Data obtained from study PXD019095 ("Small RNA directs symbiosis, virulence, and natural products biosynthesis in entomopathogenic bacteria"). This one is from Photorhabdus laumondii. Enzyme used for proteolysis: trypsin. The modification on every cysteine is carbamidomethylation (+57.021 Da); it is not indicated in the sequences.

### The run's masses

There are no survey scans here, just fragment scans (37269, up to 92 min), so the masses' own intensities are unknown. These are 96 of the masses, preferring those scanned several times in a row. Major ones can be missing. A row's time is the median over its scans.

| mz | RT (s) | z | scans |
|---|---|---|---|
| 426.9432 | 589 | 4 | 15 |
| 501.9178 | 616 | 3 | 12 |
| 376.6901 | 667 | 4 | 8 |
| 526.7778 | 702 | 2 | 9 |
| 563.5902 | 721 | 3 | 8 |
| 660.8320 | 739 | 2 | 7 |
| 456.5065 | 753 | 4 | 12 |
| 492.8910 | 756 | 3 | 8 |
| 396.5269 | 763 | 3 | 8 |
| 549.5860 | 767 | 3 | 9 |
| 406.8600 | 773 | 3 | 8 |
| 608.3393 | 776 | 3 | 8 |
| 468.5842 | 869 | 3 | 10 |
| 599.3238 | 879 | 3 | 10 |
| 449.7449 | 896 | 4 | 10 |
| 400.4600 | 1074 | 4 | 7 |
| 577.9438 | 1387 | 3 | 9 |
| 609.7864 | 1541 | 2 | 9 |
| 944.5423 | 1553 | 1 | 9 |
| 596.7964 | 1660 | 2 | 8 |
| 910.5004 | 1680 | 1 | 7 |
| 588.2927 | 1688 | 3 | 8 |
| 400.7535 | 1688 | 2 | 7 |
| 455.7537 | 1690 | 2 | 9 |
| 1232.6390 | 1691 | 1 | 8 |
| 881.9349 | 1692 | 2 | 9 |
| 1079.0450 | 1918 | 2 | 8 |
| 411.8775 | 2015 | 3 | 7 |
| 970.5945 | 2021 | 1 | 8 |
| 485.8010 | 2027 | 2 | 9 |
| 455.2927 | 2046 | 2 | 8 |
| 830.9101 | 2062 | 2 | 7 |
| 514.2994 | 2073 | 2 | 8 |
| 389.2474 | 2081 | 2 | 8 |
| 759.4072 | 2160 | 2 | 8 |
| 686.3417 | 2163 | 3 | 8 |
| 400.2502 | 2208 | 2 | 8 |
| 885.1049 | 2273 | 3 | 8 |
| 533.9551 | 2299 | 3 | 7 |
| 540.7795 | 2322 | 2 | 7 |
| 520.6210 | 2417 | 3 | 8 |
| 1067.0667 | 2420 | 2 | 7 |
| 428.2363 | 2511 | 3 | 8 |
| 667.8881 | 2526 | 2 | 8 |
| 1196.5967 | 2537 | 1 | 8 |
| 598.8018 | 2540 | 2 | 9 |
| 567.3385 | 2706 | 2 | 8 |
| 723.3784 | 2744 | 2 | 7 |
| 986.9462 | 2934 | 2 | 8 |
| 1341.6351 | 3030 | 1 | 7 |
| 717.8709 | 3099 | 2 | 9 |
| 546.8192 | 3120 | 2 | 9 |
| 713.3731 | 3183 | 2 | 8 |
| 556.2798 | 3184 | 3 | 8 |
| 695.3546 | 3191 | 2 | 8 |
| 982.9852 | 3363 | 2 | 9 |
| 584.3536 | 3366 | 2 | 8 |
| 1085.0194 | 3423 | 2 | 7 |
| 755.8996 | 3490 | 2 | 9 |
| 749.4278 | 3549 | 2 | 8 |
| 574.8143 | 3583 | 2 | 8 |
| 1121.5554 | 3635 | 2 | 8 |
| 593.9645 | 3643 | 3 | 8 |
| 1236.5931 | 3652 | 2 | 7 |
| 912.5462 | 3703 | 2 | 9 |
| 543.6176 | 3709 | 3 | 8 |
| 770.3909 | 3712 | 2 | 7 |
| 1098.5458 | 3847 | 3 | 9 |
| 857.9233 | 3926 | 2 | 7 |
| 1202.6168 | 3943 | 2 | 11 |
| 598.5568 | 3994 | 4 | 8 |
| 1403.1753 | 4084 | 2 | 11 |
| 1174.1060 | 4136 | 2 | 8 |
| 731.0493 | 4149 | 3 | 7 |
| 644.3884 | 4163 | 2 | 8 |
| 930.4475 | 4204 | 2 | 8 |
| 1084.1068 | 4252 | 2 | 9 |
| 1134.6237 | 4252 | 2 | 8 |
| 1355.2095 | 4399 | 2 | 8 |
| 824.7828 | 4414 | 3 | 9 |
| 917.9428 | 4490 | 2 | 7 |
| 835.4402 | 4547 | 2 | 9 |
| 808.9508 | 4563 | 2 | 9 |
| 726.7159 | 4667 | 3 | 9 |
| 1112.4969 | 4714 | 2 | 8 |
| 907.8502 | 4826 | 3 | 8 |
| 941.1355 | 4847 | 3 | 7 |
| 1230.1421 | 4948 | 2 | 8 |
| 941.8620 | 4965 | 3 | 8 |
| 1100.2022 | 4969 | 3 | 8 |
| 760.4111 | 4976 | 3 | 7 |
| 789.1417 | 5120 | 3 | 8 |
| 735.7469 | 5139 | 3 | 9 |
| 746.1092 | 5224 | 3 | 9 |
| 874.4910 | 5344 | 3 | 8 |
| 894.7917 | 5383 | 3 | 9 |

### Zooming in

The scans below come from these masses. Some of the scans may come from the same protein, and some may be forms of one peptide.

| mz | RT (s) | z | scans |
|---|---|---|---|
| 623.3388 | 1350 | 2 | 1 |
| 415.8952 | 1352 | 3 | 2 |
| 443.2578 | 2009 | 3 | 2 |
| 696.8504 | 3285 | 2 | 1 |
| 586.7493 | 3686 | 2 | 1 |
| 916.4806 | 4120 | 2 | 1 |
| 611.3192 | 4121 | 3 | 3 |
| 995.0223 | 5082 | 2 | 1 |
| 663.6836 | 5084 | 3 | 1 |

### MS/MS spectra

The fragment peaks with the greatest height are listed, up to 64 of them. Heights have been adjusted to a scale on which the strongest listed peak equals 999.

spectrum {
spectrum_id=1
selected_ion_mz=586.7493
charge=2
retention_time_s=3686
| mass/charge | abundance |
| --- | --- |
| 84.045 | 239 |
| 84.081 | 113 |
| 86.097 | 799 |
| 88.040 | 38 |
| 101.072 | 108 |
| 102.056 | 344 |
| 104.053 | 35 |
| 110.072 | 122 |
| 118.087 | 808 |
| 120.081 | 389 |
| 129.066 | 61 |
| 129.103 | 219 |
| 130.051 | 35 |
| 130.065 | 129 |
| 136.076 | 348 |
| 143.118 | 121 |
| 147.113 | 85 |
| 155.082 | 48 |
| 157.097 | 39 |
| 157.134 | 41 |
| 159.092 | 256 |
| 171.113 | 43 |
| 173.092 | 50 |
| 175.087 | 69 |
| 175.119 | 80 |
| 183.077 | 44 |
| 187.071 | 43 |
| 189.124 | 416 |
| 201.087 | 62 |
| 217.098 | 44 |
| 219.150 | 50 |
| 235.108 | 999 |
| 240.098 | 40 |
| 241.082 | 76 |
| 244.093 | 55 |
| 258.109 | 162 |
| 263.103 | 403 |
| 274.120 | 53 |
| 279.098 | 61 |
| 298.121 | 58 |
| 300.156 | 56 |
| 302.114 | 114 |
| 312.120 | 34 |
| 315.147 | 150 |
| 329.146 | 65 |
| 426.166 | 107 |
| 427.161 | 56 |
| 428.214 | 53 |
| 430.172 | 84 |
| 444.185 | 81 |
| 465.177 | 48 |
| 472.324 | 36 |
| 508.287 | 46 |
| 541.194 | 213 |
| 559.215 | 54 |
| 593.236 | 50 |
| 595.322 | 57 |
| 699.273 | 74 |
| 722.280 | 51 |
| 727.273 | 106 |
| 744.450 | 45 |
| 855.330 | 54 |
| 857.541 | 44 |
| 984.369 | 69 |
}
Call: DFYDWQEAV, confident, 99%
Ions assigned: y1+ = 118.09; y2+ = 189.12; b2+ = 263.10; b3+ = 426.17; b4+ = 541.19; b5+ = 727.27; b6+ = 855.33; b7+ = 984.37; y2-H2O+ = 171.11; y3-H2O+ = 300.16; y4-H2O+ = 428.21; a1+ = 88.04; a2+ = 235.11; a5+ = 699.27; internal EA-CO = 173.09; internal EA-H2O = 183.08; internal EA = 201.09; internal QE-H2O = 240.10; internal QE = 258.11; internal DW-CO = 274.12; internal YD = 279.10; internal DW = 302.11; internal WQ = 315.15; internal QEA = 329.15; internal DWQ = 430.17; internal WQE = 444.19; internal YDW = 465.18; internal DWQE = 559.22; internal YDWQ = 593.24; immonium E-H2O = 84.05; immonium Q = 101.07; immonium E = 102.06; immonium F = 120.08; immonium Y = 136.08; immonium W = 159.09

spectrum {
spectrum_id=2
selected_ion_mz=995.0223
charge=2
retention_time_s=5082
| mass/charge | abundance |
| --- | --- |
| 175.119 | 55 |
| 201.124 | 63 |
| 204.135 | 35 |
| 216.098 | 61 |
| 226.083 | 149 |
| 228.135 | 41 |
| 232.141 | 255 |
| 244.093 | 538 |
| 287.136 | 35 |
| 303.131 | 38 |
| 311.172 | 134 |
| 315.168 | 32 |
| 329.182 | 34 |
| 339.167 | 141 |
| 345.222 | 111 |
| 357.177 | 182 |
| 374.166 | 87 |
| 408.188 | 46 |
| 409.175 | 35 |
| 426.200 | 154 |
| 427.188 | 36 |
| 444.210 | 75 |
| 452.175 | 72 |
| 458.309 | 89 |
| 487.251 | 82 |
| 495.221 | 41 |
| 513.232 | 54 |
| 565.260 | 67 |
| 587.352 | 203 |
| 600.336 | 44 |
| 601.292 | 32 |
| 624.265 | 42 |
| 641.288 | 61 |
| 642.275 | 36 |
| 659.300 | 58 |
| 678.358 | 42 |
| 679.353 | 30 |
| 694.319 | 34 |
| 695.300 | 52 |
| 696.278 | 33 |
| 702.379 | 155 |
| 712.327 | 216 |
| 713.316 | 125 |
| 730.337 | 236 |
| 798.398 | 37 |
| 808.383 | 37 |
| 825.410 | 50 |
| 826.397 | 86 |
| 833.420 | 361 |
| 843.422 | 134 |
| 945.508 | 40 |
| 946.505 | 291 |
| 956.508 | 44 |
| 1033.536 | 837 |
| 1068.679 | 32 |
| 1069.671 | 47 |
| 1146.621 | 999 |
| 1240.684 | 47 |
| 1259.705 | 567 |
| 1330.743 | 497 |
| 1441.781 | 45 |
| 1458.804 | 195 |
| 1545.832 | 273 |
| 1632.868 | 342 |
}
Call: ENISSQAILSIMDELIGR, confident, 99%
Ions assigned: y1+ = 175.12; y2+ = 232.14; y3+ = 345.22; y4+ = 458.31; y5+ = 587.35; y6+ = 702.38; y7+ = 833.42; y8+ = 946.51; y9+ = 1033.54; y10+ = 1146.62; y11+ = 1259.71; y12+ = 1330.74; y13+ = 1458.80; y14+ = 1545.83; y15+ = 1632.87; b2+ = 244.09; b3+ = 357.18; b4+ = 444.21; b6+ = 659.30; b7+ = 730.34; b8+ = 843.42; b9+ = 956.51; y13-NH3+ = 1441.78; b2-H2O+ = 226.08; b3-H2O+ = 339.17; b4-H2O+ = 426.20; b4-NH3+ = 427.19; b5-H2O+ = 513.23; b6-H2O+ = 641.29; b6-NH3+ = 642.28; b7-H2O+ = 712.33; b7-NH3+ = 713.32; b8-H2O+ = 825.41; b8-NH3+ = 826.40; a2+ = 216.10; a3+ = 329.18; internal IS = 201.12; internal NI = 228.14; internal SQA = 287.14; internal SSQ = 303.13; internal NIS = 315.17; internal SSQA = 374.17

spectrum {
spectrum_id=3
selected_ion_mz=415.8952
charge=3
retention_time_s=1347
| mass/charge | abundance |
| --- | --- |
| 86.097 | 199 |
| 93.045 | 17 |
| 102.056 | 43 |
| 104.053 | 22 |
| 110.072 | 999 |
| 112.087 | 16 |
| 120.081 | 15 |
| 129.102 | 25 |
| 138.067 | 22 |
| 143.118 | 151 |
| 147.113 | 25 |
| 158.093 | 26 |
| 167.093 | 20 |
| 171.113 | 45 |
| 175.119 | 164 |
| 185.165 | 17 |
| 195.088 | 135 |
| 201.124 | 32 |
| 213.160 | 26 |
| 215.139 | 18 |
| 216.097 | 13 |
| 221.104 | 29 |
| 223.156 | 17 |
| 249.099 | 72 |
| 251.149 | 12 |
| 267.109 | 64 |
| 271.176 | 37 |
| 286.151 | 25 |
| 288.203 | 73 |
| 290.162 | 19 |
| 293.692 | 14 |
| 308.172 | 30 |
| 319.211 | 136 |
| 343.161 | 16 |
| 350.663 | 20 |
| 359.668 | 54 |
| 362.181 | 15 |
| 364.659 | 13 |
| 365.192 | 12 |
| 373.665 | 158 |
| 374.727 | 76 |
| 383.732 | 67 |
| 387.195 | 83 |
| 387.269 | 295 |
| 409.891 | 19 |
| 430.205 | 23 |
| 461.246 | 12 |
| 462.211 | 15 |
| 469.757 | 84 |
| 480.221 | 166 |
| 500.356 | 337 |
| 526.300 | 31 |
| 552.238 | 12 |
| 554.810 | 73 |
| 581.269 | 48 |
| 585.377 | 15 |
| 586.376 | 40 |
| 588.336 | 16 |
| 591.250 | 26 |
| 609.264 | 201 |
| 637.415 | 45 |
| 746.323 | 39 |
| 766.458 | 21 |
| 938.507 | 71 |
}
Call: HGIGDEHIVLR, confident, 99%
Ions assigned: y1+ = 175.12; y2+ = 288.20; y3+ = 387.27; y4+ = 500.36; y5+ = 637.42; y5++ = 319.21; y6+ = 766.46; y6++ = 383.73; y8+ = 938.51; y8++ = 469.76; y9++ = 526.30; y10++ = 554.81; b2+ = 195.09; b3+ = 308.17; b4+ = 365.19; b5+ = 480.22; b6+ = 609.26; b7+ = 746.32; b7++ = 373.67; b8++ = 430.21; y1-NH3+ = 158.09; y2-NH3+ = 271.18; y6-H2O++ = 374.73; y8-NH3++ = 461.25; b3-H2O+ = 290.16; b5-H2O+ = 462.21; b6-H2O+ = 591.25; b7-H2O++ = 364.66; a2+ = 167.09; a6+ = 581.27; p-H2O+++ = 409.89; internal GI-CO = 143.12; internal GI = 171.11; internal IV-CO = 185.17; internal IV = 213.16; internal HI-CO = 223.16; internal EH-H2O = 249.10; internal HI = 251.15; internal EH = 267.11; internal GIGD = 343.16; immonium L/I = 86.10; immonium E = 102.06; immonium H = 110.07; immonium R-NH3 = 112.09

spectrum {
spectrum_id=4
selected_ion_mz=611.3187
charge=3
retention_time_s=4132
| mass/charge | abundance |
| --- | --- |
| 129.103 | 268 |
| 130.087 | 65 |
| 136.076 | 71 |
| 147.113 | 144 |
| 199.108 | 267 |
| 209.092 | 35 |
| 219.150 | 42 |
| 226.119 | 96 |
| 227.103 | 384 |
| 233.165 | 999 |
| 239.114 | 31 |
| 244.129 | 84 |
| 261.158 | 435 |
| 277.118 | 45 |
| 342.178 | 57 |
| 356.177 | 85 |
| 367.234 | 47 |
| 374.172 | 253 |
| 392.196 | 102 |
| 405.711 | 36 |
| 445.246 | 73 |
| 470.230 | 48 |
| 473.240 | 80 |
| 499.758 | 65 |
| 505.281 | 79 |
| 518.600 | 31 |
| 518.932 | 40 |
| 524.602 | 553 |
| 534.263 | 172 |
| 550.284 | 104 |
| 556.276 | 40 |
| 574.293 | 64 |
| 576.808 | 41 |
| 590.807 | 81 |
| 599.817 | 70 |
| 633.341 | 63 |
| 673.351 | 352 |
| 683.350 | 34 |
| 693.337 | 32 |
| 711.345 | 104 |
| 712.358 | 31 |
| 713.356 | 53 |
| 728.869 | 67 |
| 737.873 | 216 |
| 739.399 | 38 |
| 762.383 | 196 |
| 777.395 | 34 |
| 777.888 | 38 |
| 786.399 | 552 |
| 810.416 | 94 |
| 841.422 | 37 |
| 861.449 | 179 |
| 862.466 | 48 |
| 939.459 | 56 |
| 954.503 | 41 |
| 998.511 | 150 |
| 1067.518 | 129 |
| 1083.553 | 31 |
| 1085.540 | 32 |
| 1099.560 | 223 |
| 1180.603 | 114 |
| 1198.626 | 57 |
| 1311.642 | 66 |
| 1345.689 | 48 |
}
Call: FLPEFVTHVEQLMNK, confident, 99%
Ions assigned: y1+ = 147.11; y3+ = 392.20; y4+ = 505.28; y5+ = 633.34; y6+ = 762.38; y7+ = 861.45; y8+ = 998.51; y8++ = 499.76; y9+ = 1099.56; y9++ = 550.28; y10+ = 1198.63; y10++ = 599.82; y11+ = 1345.69; y11++ = 673.35; y12++ = 737.87; y13+++ = 524.60; b2+ = 261.16; b13++ = 786.40; y1-H2O+ = 129.10; y1-NH3+ = 130.09; y2-NH3+ = 244.13; y10-H2O++ = 590.81; y12-H2O++ = 728.87; b13-H2O++ = 777.40; b13-NH3++ = 777.89; a2+ = 233.17; internal PE-CO = 199.11; internal PE-H2O = 209.09; internal PE = 227.10; internal TH = 239.11; internal EF = 277.12; internal PEF = 374.17; internal PEFV = 473.24; internal PEFVT = 574.29; internal PEFVTH = 711.35; internal PEFVTH isotope = 712.36; y7+ isotope = 862.47

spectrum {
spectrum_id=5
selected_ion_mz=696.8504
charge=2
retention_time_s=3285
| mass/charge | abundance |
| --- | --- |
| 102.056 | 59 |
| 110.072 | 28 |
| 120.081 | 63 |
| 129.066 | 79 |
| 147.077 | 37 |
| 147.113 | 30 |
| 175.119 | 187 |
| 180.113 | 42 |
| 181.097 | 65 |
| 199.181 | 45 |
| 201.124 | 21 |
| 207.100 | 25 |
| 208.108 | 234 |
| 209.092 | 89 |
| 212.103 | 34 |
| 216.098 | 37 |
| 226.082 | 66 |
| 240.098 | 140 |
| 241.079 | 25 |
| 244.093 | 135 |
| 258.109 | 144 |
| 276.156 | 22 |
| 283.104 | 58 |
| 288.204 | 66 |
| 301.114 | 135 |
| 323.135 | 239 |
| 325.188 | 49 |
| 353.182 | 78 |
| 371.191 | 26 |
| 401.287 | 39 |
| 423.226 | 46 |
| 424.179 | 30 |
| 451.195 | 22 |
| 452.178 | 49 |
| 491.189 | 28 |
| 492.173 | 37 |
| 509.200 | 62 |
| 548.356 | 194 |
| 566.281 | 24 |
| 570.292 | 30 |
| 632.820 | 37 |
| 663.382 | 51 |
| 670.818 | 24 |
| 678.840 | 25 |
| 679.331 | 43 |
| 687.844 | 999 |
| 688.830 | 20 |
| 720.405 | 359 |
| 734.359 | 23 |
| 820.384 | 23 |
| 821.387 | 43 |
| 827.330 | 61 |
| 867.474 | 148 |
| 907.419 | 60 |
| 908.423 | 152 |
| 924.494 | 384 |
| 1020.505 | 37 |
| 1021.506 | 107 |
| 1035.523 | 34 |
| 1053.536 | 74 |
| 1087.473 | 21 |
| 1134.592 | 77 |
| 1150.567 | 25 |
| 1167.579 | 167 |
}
Call: QPNEGFGDFLIR, confident, 99%
Ions assigned: y1+ = 175.12; y2+ = 288.20; y3+ = 401.29; y4+ = 548.36; y5+ = 663.38; y6+ = 720.41; y7+ = 867.47; y8+ = 924.49; y9+ = 1053.54; y10+ = 1167.58; y11++ = 632.82; y9-H2O+ = 1035.52; b2-H2O+ = 208.11; b2-NH3+ = 209.09; b3-NH3+ = 323.14; b4-H2O+ = 451.20; b4-NH3+ = 452.18; b5-NH3+ = 509.20; b8-H2O+ = 827.33; p-H2O++ = 687.84; internal PN = 212.10; internal NE-CO = 216.10; internal NE-H2O = 226.08; internal NE = 244.09; internal NEG-H2O = 283.10; internal NEG = 301.11; immonium E = 102.06; immonium F = 120.08
Likely also present: EQILSSYFFEK, 2+, precursor 695.85. Ions: y1+ = 147.11; b2+ = 258.11; y2+ = 276.16; b3+ = 371.19; y3+ = 423.23; y4+ = 570.29; y6+ = 820.38; y7+ = 907.42; y8+ = 1020.51

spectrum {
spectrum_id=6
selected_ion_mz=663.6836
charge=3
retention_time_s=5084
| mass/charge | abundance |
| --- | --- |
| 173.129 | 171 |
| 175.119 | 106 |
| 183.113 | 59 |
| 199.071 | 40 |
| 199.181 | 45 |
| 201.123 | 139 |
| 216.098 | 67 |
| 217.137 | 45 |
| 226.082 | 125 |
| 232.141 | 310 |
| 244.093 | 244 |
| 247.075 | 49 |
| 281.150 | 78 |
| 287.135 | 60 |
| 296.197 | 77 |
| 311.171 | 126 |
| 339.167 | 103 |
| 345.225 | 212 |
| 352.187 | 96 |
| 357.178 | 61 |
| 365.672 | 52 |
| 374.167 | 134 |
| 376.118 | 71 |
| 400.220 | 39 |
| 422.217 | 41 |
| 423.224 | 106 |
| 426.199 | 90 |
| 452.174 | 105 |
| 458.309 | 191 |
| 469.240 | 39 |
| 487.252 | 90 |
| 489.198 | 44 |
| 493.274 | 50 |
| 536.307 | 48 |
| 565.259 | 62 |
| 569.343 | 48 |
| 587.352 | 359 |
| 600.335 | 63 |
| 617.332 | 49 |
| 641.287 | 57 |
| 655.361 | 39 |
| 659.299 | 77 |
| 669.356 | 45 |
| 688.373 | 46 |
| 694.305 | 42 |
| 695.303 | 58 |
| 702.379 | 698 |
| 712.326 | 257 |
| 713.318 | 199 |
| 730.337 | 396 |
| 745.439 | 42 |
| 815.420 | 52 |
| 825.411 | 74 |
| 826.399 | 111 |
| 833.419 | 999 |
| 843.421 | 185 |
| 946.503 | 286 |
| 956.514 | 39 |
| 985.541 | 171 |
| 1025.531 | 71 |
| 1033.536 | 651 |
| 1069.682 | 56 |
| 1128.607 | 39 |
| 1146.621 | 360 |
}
Same neutral mass as scan 2, at another charge and at about the same time. The peaks in common include that scan's y3+, y4+, y5+, y6+, y7+, y8+, y9+ and y10+.
Call: ENISSQAILSIMDELIGR, confident, 99%
Ions assigned: y1+ = 175.12; y2+ = 232.14; y3+ = 345.23; y4+ = 458.31; y5+ = 587.35; y6+ = 702.38; y7+ = 833.42; y8+ = 946.50; y9+ = 1033.54; y10+ = 1146.62; b2+ = 244.09; b3+ = 357.18; b6+ = 659.30; b7+ = 730.34; b8+ = 843.42; b9+ = 956.51; y5-H2O+ = 569.34; y10-H2O+ = 1128.61; b2-H2O+ = 226.08; b3-H2O+ = 339.17; b4-H2O+ = 426.20; b6-H2O+ = 641.29; b7-H2O+ = 712.33; b7-NH3+ = 713.32; b8-H2O+ = 825.41; b8-NH3+ = 826.40; b10-H2O+ = 1025.53; a2+ = 216.10; a8+ = 815.42; internal IS-CO = 173.13; internal IS-H2O = 183.11; internal IS = 201.12; internal MD = 247.08; internal SQA = 287.14; internal SSQA = 374.17; internal MDE = 376.12; internal SQAI = 400.22; internal IMDE = 489.20

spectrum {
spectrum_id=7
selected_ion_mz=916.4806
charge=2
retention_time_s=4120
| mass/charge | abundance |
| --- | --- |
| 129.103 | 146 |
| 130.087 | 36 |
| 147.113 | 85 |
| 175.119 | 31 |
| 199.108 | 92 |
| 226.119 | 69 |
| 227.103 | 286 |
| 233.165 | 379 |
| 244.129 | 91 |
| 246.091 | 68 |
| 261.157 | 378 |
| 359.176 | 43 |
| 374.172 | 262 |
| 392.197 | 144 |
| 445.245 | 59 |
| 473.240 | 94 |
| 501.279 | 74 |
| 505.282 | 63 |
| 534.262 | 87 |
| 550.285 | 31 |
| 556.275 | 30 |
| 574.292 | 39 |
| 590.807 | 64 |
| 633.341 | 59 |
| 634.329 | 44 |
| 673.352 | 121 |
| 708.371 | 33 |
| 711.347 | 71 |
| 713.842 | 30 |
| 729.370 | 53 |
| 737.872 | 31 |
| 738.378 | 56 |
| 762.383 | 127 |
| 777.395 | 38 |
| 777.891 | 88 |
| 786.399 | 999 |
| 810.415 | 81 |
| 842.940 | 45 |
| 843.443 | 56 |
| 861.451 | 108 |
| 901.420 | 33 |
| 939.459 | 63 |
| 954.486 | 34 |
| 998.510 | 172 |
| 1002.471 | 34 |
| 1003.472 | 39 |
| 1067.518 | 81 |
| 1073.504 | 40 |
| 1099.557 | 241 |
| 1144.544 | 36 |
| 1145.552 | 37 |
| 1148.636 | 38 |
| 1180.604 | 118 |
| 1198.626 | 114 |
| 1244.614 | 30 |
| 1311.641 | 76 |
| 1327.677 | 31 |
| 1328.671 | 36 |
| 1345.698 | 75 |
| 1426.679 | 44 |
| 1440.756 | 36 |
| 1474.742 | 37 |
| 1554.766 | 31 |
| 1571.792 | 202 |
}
The same neutral mass as scan 4, at another charge and at about the same time. Recurring here: that scan's y7+, y8+, y9+, y9++, y10+, y11+, y11++ and y12++.
Call: FLPEFVTHVEQLMNK, fairly confident, 90%
Ions assigned: y1+ = 147.11; y3+ = 392.20; y4+ = 505.28; y5+ = 633.34; y6+ = 762.38; y7+ = 861.45; y8+ = 998.51; y9+ = 1099.56; y9++ = 550.29; y10+ = 1198.63; y11+ = 1345.70; y11++ = 673.35; y12+ = 1474.74; y12++ = 737.87; y14++ = 842.94; b2+ = 261.16; b5+ = 634.33; b11+ = 1327.68; b12+ = 1440.76; b13+ = 1571.79; b13++ = 786.40; y1-H2O+ = 129.10; y1-NH3+ = 130.09; y2-NH3+ = 244.13; y10-H2O+ = 1180.60; y10-H2O++ = 590.81; y11-NH3+ = 1328.67; b13-NH3+ = 1554.77; b13-H2O++ = 777.40; b13-NH3++ = 777.89; a2+ = 233.17; internal PE-CO = 199.11; internal PE = 227.10; internal PEF = 374.17; internal PEFV = 473.24; internal PEFVT = 574.29; internal PEFVTH = 711.35; y12++ isotope = 738.38; y14++ isotope = 843.44
Likely also present: NMITGAAQM(ox)DGAILVVAATDGPMPQTR, 3+, precursor 915.79. Ions: y1+ = 175.12; b2+ = 246.09; b3+ = 359.18; y4+ = 501.28; y6+ = 729.37; y8+ = 901.42; y9+ = 1002.47; y10+ = 1073.50; y11+ = 1144.54

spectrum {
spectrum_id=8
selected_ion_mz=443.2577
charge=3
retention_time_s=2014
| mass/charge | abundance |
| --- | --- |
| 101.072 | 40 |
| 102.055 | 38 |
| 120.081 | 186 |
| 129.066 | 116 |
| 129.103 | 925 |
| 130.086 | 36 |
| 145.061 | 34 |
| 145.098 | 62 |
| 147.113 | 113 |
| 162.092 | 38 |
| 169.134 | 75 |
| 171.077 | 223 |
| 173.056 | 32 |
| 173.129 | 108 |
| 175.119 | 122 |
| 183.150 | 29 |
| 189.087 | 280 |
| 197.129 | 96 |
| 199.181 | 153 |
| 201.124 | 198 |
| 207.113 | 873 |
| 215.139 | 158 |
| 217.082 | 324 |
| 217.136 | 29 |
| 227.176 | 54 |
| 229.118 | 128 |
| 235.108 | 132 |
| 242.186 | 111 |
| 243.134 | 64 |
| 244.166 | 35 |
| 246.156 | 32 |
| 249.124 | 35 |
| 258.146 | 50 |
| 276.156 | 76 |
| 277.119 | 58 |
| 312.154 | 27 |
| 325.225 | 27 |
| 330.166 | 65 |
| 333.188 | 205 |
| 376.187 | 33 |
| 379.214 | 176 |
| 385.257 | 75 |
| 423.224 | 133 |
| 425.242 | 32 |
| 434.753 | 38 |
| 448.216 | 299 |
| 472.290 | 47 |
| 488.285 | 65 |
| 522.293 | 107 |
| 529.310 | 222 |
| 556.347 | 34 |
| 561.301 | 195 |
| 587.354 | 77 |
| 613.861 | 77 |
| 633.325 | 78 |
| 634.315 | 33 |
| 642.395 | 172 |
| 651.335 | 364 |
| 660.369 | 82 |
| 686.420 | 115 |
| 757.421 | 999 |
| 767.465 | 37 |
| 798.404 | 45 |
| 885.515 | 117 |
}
Call: TDIIKPVLDSAR, confident, 99%
Ions assigned: y1+ = 175.12; y2+ = 246.16; y3+ = 333.19; y4+ = 448.22; y5+ = 561.30; y6+ = 660.37; y7+ = 757.42; y7++ = 379.21; y8+ = 885.52; y10++ = 556.35; y11++ = 613.86; b2+ = 217.08; b3+ = 330.17; b7+ = 767.47; y8-NH3++ = 434.75; b3-H2O+ = 312.15; b4-H2O+ = 425.24; a2+ = 189.09; internal KPV = 325.23
Likely also present: SFEVFEK, 2+, precursor 443.22. Ions: y1+ = 147.11; b2+ = 235.11; y2+ = 276.16; y3+ = 423.22; y4+ = 522.29; y5+ = 651.34; y6+ = 798.40

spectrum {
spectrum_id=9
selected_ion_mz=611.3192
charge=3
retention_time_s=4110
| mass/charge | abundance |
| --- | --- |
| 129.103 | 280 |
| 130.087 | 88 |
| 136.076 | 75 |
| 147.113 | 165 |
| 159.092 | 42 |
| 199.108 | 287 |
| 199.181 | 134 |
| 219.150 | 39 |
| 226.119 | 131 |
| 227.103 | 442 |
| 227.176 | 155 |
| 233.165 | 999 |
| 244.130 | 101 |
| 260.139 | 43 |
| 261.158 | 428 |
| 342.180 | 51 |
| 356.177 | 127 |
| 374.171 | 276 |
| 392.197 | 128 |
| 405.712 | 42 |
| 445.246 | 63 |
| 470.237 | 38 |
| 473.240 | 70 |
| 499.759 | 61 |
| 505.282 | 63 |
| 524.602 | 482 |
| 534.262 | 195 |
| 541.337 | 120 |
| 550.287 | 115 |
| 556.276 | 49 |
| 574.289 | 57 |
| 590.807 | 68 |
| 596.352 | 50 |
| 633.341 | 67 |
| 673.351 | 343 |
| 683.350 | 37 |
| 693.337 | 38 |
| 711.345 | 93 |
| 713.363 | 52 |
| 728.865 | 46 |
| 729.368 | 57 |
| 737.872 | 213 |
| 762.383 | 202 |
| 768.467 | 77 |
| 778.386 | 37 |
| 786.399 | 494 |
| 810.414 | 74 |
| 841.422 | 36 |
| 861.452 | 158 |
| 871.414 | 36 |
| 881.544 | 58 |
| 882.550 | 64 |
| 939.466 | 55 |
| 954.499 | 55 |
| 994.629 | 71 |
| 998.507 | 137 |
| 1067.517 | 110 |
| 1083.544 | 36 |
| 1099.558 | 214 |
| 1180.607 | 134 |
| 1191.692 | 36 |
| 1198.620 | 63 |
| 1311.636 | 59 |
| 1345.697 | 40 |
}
Same precursor as scan 4 and at about the same time. Shared peaks include scan 4's y8++, y9+, y9++, y10+, y11+, y11++, y12++ and y13+++.
Call: FLPEFVTHVEQLMNK, confident, 99%
Ions assigned: y1+ = 147.11; y3+ = 392.20; y4+ = 505.28; y5+ = 633.34; y6+ = 762.38; y7+ = 861.45; y8+ = 998.51; y8++ = 499.76; y9+ = 1099.56; y9++ = 550.29; y10+ = 1198.62; y11+ = 1345.70; y11++ = 673.35; y12++ = 737.87; y13+++ = 524.60; b2+ = 261.16; b13++ = 786.40; y1-H2O+ = 129.10; y1-NH3+ = 130.09; y2-NH3+ = 244.13; y10-H2O+ = 1180.61; y10-H2O++ = 590.81; y12-H2O++ = 728.87; a2+ = 233.17; internal PE-CO = 199.11; internal PE = 227.10; internal PEF = 374.17; internal PEFV = 473.24; internal PEFVT = 574.29; internal PEFVTH = 711.35; y12-H2O++ isotope = 729.37

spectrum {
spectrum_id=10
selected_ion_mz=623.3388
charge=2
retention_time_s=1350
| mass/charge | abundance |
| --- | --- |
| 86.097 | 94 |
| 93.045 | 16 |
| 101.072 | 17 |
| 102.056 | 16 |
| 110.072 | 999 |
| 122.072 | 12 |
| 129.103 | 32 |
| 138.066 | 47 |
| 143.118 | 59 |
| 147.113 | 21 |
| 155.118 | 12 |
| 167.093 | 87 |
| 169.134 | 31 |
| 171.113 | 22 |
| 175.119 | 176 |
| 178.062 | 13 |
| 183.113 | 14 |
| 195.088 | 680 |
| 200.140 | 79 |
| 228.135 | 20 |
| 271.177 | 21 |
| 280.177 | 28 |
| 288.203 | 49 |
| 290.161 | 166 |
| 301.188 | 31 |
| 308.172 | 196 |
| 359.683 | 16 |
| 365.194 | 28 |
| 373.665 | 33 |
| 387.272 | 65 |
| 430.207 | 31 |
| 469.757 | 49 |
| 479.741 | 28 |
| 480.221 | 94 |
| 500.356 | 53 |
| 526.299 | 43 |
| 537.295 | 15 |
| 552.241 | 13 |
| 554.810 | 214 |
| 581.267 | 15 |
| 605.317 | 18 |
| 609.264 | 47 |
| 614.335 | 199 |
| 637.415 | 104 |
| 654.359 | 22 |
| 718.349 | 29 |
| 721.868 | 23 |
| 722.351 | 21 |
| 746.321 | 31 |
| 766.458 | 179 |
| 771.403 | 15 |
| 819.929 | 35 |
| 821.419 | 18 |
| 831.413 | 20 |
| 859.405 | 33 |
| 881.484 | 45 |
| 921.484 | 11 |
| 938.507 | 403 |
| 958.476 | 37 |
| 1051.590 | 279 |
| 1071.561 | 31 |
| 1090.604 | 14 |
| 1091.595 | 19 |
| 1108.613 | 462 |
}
The same neutral mass as scan 3, in a different charge state and at about the same time. Shared peaks include scan 3's y3+, y4+, y5+, y6+, y8+, y8++, y9++ and y10++.
Call: HGIGDEHIVLR, confident, 99%
Ions assigned: y1+ = 175.12; y2+ = 288.20; y3+ = 387.27; y4+ = 500.36; y5+ = 637.42; y6+ = 766.46; y7+ = 881.48; y8+ = 938.51; y8++ = 469.76; y9+ = 1051.59; y9++ = 526.30; y10+ = 1108.61; y10++ = 554.81; b2+ = 195.09; b3+ = 308.17; b4+ = 365.19; b5+ = 480.22; b6+ = 609.26; b7+ = 746.32; b7++ = 373.67; b8+ = 859.41; b8++ = 430.21; b9+ = 958.48; b9++ = 479.74; b10+ = 1071.56; y2-NH3+ = 271.18; y8-NH3+ = 921.48; y10-H2O+ = 1090.60; y10-NH3+ = 1091.60; b3-H2O+ = 290.16; a2+ = 167.09; a3+ = 280.18; a6+ = 581.27; a8+ = 831.41; p-H2O++ = 614.34; internal GI-CO = 143.12; internal GI = 171.11; internal GIG = 228.14; immonium L/I = 86.10; immonium E = 102.06; immonium H = 110.07

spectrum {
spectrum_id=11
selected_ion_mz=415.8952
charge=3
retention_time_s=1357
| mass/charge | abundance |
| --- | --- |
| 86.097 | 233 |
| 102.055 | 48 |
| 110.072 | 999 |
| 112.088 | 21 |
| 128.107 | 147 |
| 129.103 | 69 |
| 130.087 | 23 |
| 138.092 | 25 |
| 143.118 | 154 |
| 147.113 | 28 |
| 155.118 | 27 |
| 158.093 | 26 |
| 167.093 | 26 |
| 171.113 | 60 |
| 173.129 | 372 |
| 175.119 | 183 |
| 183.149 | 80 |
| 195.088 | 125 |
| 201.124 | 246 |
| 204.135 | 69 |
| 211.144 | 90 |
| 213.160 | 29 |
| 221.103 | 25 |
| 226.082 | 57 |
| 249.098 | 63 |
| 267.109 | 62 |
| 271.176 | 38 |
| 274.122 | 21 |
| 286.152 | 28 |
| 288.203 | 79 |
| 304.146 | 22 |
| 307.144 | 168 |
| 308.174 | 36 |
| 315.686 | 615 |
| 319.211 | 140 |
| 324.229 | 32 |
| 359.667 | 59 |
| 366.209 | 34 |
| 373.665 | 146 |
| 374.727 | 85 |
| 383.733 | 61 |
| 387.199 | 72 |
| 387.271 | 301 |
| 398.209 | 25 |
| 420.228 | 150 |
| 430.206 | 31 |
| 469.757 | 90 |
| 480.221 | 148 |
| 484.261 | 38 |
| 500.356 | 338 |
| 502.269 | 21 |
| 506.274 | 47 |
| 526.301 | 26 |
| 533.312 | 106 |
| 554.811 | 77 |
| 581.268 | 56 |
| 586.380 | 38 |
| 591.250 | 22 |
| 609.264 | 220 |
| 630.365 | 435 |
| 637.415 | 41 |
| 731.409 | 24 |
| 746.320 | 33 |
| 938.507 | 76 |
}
Same precursor as scan 3 and at about the same time. Shared peaks include that scan's y4+, y5+, y5++, y6++, y8+, y8++, y9++ and y10++.
Call: HGIGDEHIVLR, confident, 99%
Ions assigned: y1+ = 175.12; y2+ = 288.20; y3+ = 387.27; y4+ = 500.36; y5+ = 637.42; y5++ = 319.21; y6++ = 383.73; y8+ = 938.51; y8++ = 469.76; y9++ = 526.30; y10++ = 554.81; b2+ = 195.09; b3+ = 308.17; b5+ = 480.22; b6+ = 609.26; b7+ = 746.32; b7++ = 373.67; b8++ = 430.21; y1-NH3+ = 158.09; y2-NH3+ = 271.18; y6-H2O++ = 374.73; b6-H2O+ = 591.25; a2+ = 167.09; a6+ = 581.27; internal GI-CO = 143.12; internal GI = 171.11; internal IV = 213.16; internal EH-H2O = 249.10; internal EH = 267.11; immonium L/I = 86.10; immonium E = 102.06; immonium H = 110.07; immonium R-NH3 = 112.09

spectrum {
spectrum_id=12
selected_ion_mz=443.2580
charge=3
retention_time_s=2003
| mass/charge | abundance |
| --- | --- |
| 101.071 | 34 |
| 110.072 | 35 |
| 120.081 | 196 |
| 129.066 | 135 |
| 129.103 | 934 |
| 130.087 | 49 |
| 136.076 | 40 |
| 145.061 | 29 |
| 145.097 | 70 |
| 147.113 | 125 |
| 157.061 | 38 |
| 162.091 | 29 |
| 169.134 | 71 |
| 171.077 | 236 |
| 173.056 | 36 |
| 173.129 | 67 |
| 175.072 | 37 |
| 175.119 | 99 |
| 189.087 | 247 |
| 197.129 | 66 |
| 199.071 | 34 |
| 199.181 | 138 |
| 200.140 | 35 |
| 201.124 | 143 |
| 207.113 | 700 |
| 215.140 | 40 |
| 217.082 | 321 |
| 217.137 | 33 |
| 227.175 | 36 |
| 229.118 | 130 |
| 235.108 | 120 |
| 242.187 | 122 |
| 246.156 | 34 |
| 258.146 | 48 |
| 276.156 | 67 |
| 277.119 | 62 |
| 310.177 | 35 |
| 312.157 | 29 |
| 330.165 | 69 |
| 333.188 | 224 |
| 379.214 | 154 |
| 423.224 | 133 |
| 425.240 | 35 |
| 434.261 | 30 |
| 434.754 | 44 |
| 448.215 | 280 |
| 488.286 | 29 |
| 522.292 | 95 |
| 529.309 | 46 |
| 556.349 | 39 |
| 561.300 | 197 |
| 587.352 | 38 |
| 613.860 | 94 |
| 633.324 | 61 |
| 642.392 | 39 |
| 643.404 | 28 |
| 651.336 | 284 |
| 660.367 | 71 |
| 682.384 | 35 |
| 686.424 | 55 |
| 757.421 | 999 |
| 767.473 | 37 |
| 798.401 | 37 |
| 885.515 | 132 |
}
The same precursor as scan 8 and at about the same time. Shared peaks include scan 8's y4+, y5+, y6+, y7+, y7++, y8+, y10++ and y11++.
Call: TDIIKPVLDSAR, confident, 99%
Ions assigned: y1+ = 175.12; y2+ = 246.16; y3+ = 333.19; y4+ = 448.22; y5+ = 561.30; y6+ = 660.37; y7+ = 757.42; y7++ = 379.21; y8+ = 885.52; y10++ = 556.35; y11++ = 613.86; b2+ = 217.08; b3+ = 330.17; b7+ = 767.47; y8-H2O++ = 434.26; b2-H2O+ = 199.07; b3-H2O+ = 312.16; b4-H2O+ = 425.24; a2+ = 189.09
Likely also present: SFEVFEK, 2+, precursor 443.22. Ions: y1+ = 147.11; b2+ = 235.11; y2+ = 276.16; y3+ = 423.22; y4+ = 522.29; y5+ = 651.34; y6+ = 798.40

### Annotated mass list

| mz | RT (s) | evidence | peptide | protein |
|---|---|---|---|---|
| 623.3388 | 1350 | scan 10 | HGIGDEHIVLR | cysI |
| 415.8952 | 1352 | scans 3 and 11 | HGIGDEHIVLR | cysI |
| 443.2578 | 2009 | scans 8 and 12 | TDIIKPVLDSAR | cysI |
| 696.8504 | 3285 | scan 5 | QPNEGFGDFLIR | cysI |
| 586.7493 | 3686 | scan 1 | DFYDWQEAV | cysI |
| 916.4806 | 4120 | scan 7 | FLPEFVTHVEQLMNK | cysI |
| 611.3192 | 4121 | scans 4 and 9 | FLPEFVTHVEQLMNK | cysI |
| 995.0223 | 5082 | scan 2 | ENISSQAILSIMDELIGR | cysI |
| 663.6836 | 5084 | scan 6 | ENISSQAILSIMDELIGR | cysI |

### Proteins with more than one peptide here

- Scans 1, 2, 3, 4, 5, 6, 7, 8, 9, 10, 11 and 12: 6 peptides of Sulfite reductase [NADPH] hemoprotein beta-component (cysI, Q7N8L5). These scans cover residues 451-476, 521-538 and 544-576 of its 576 residues.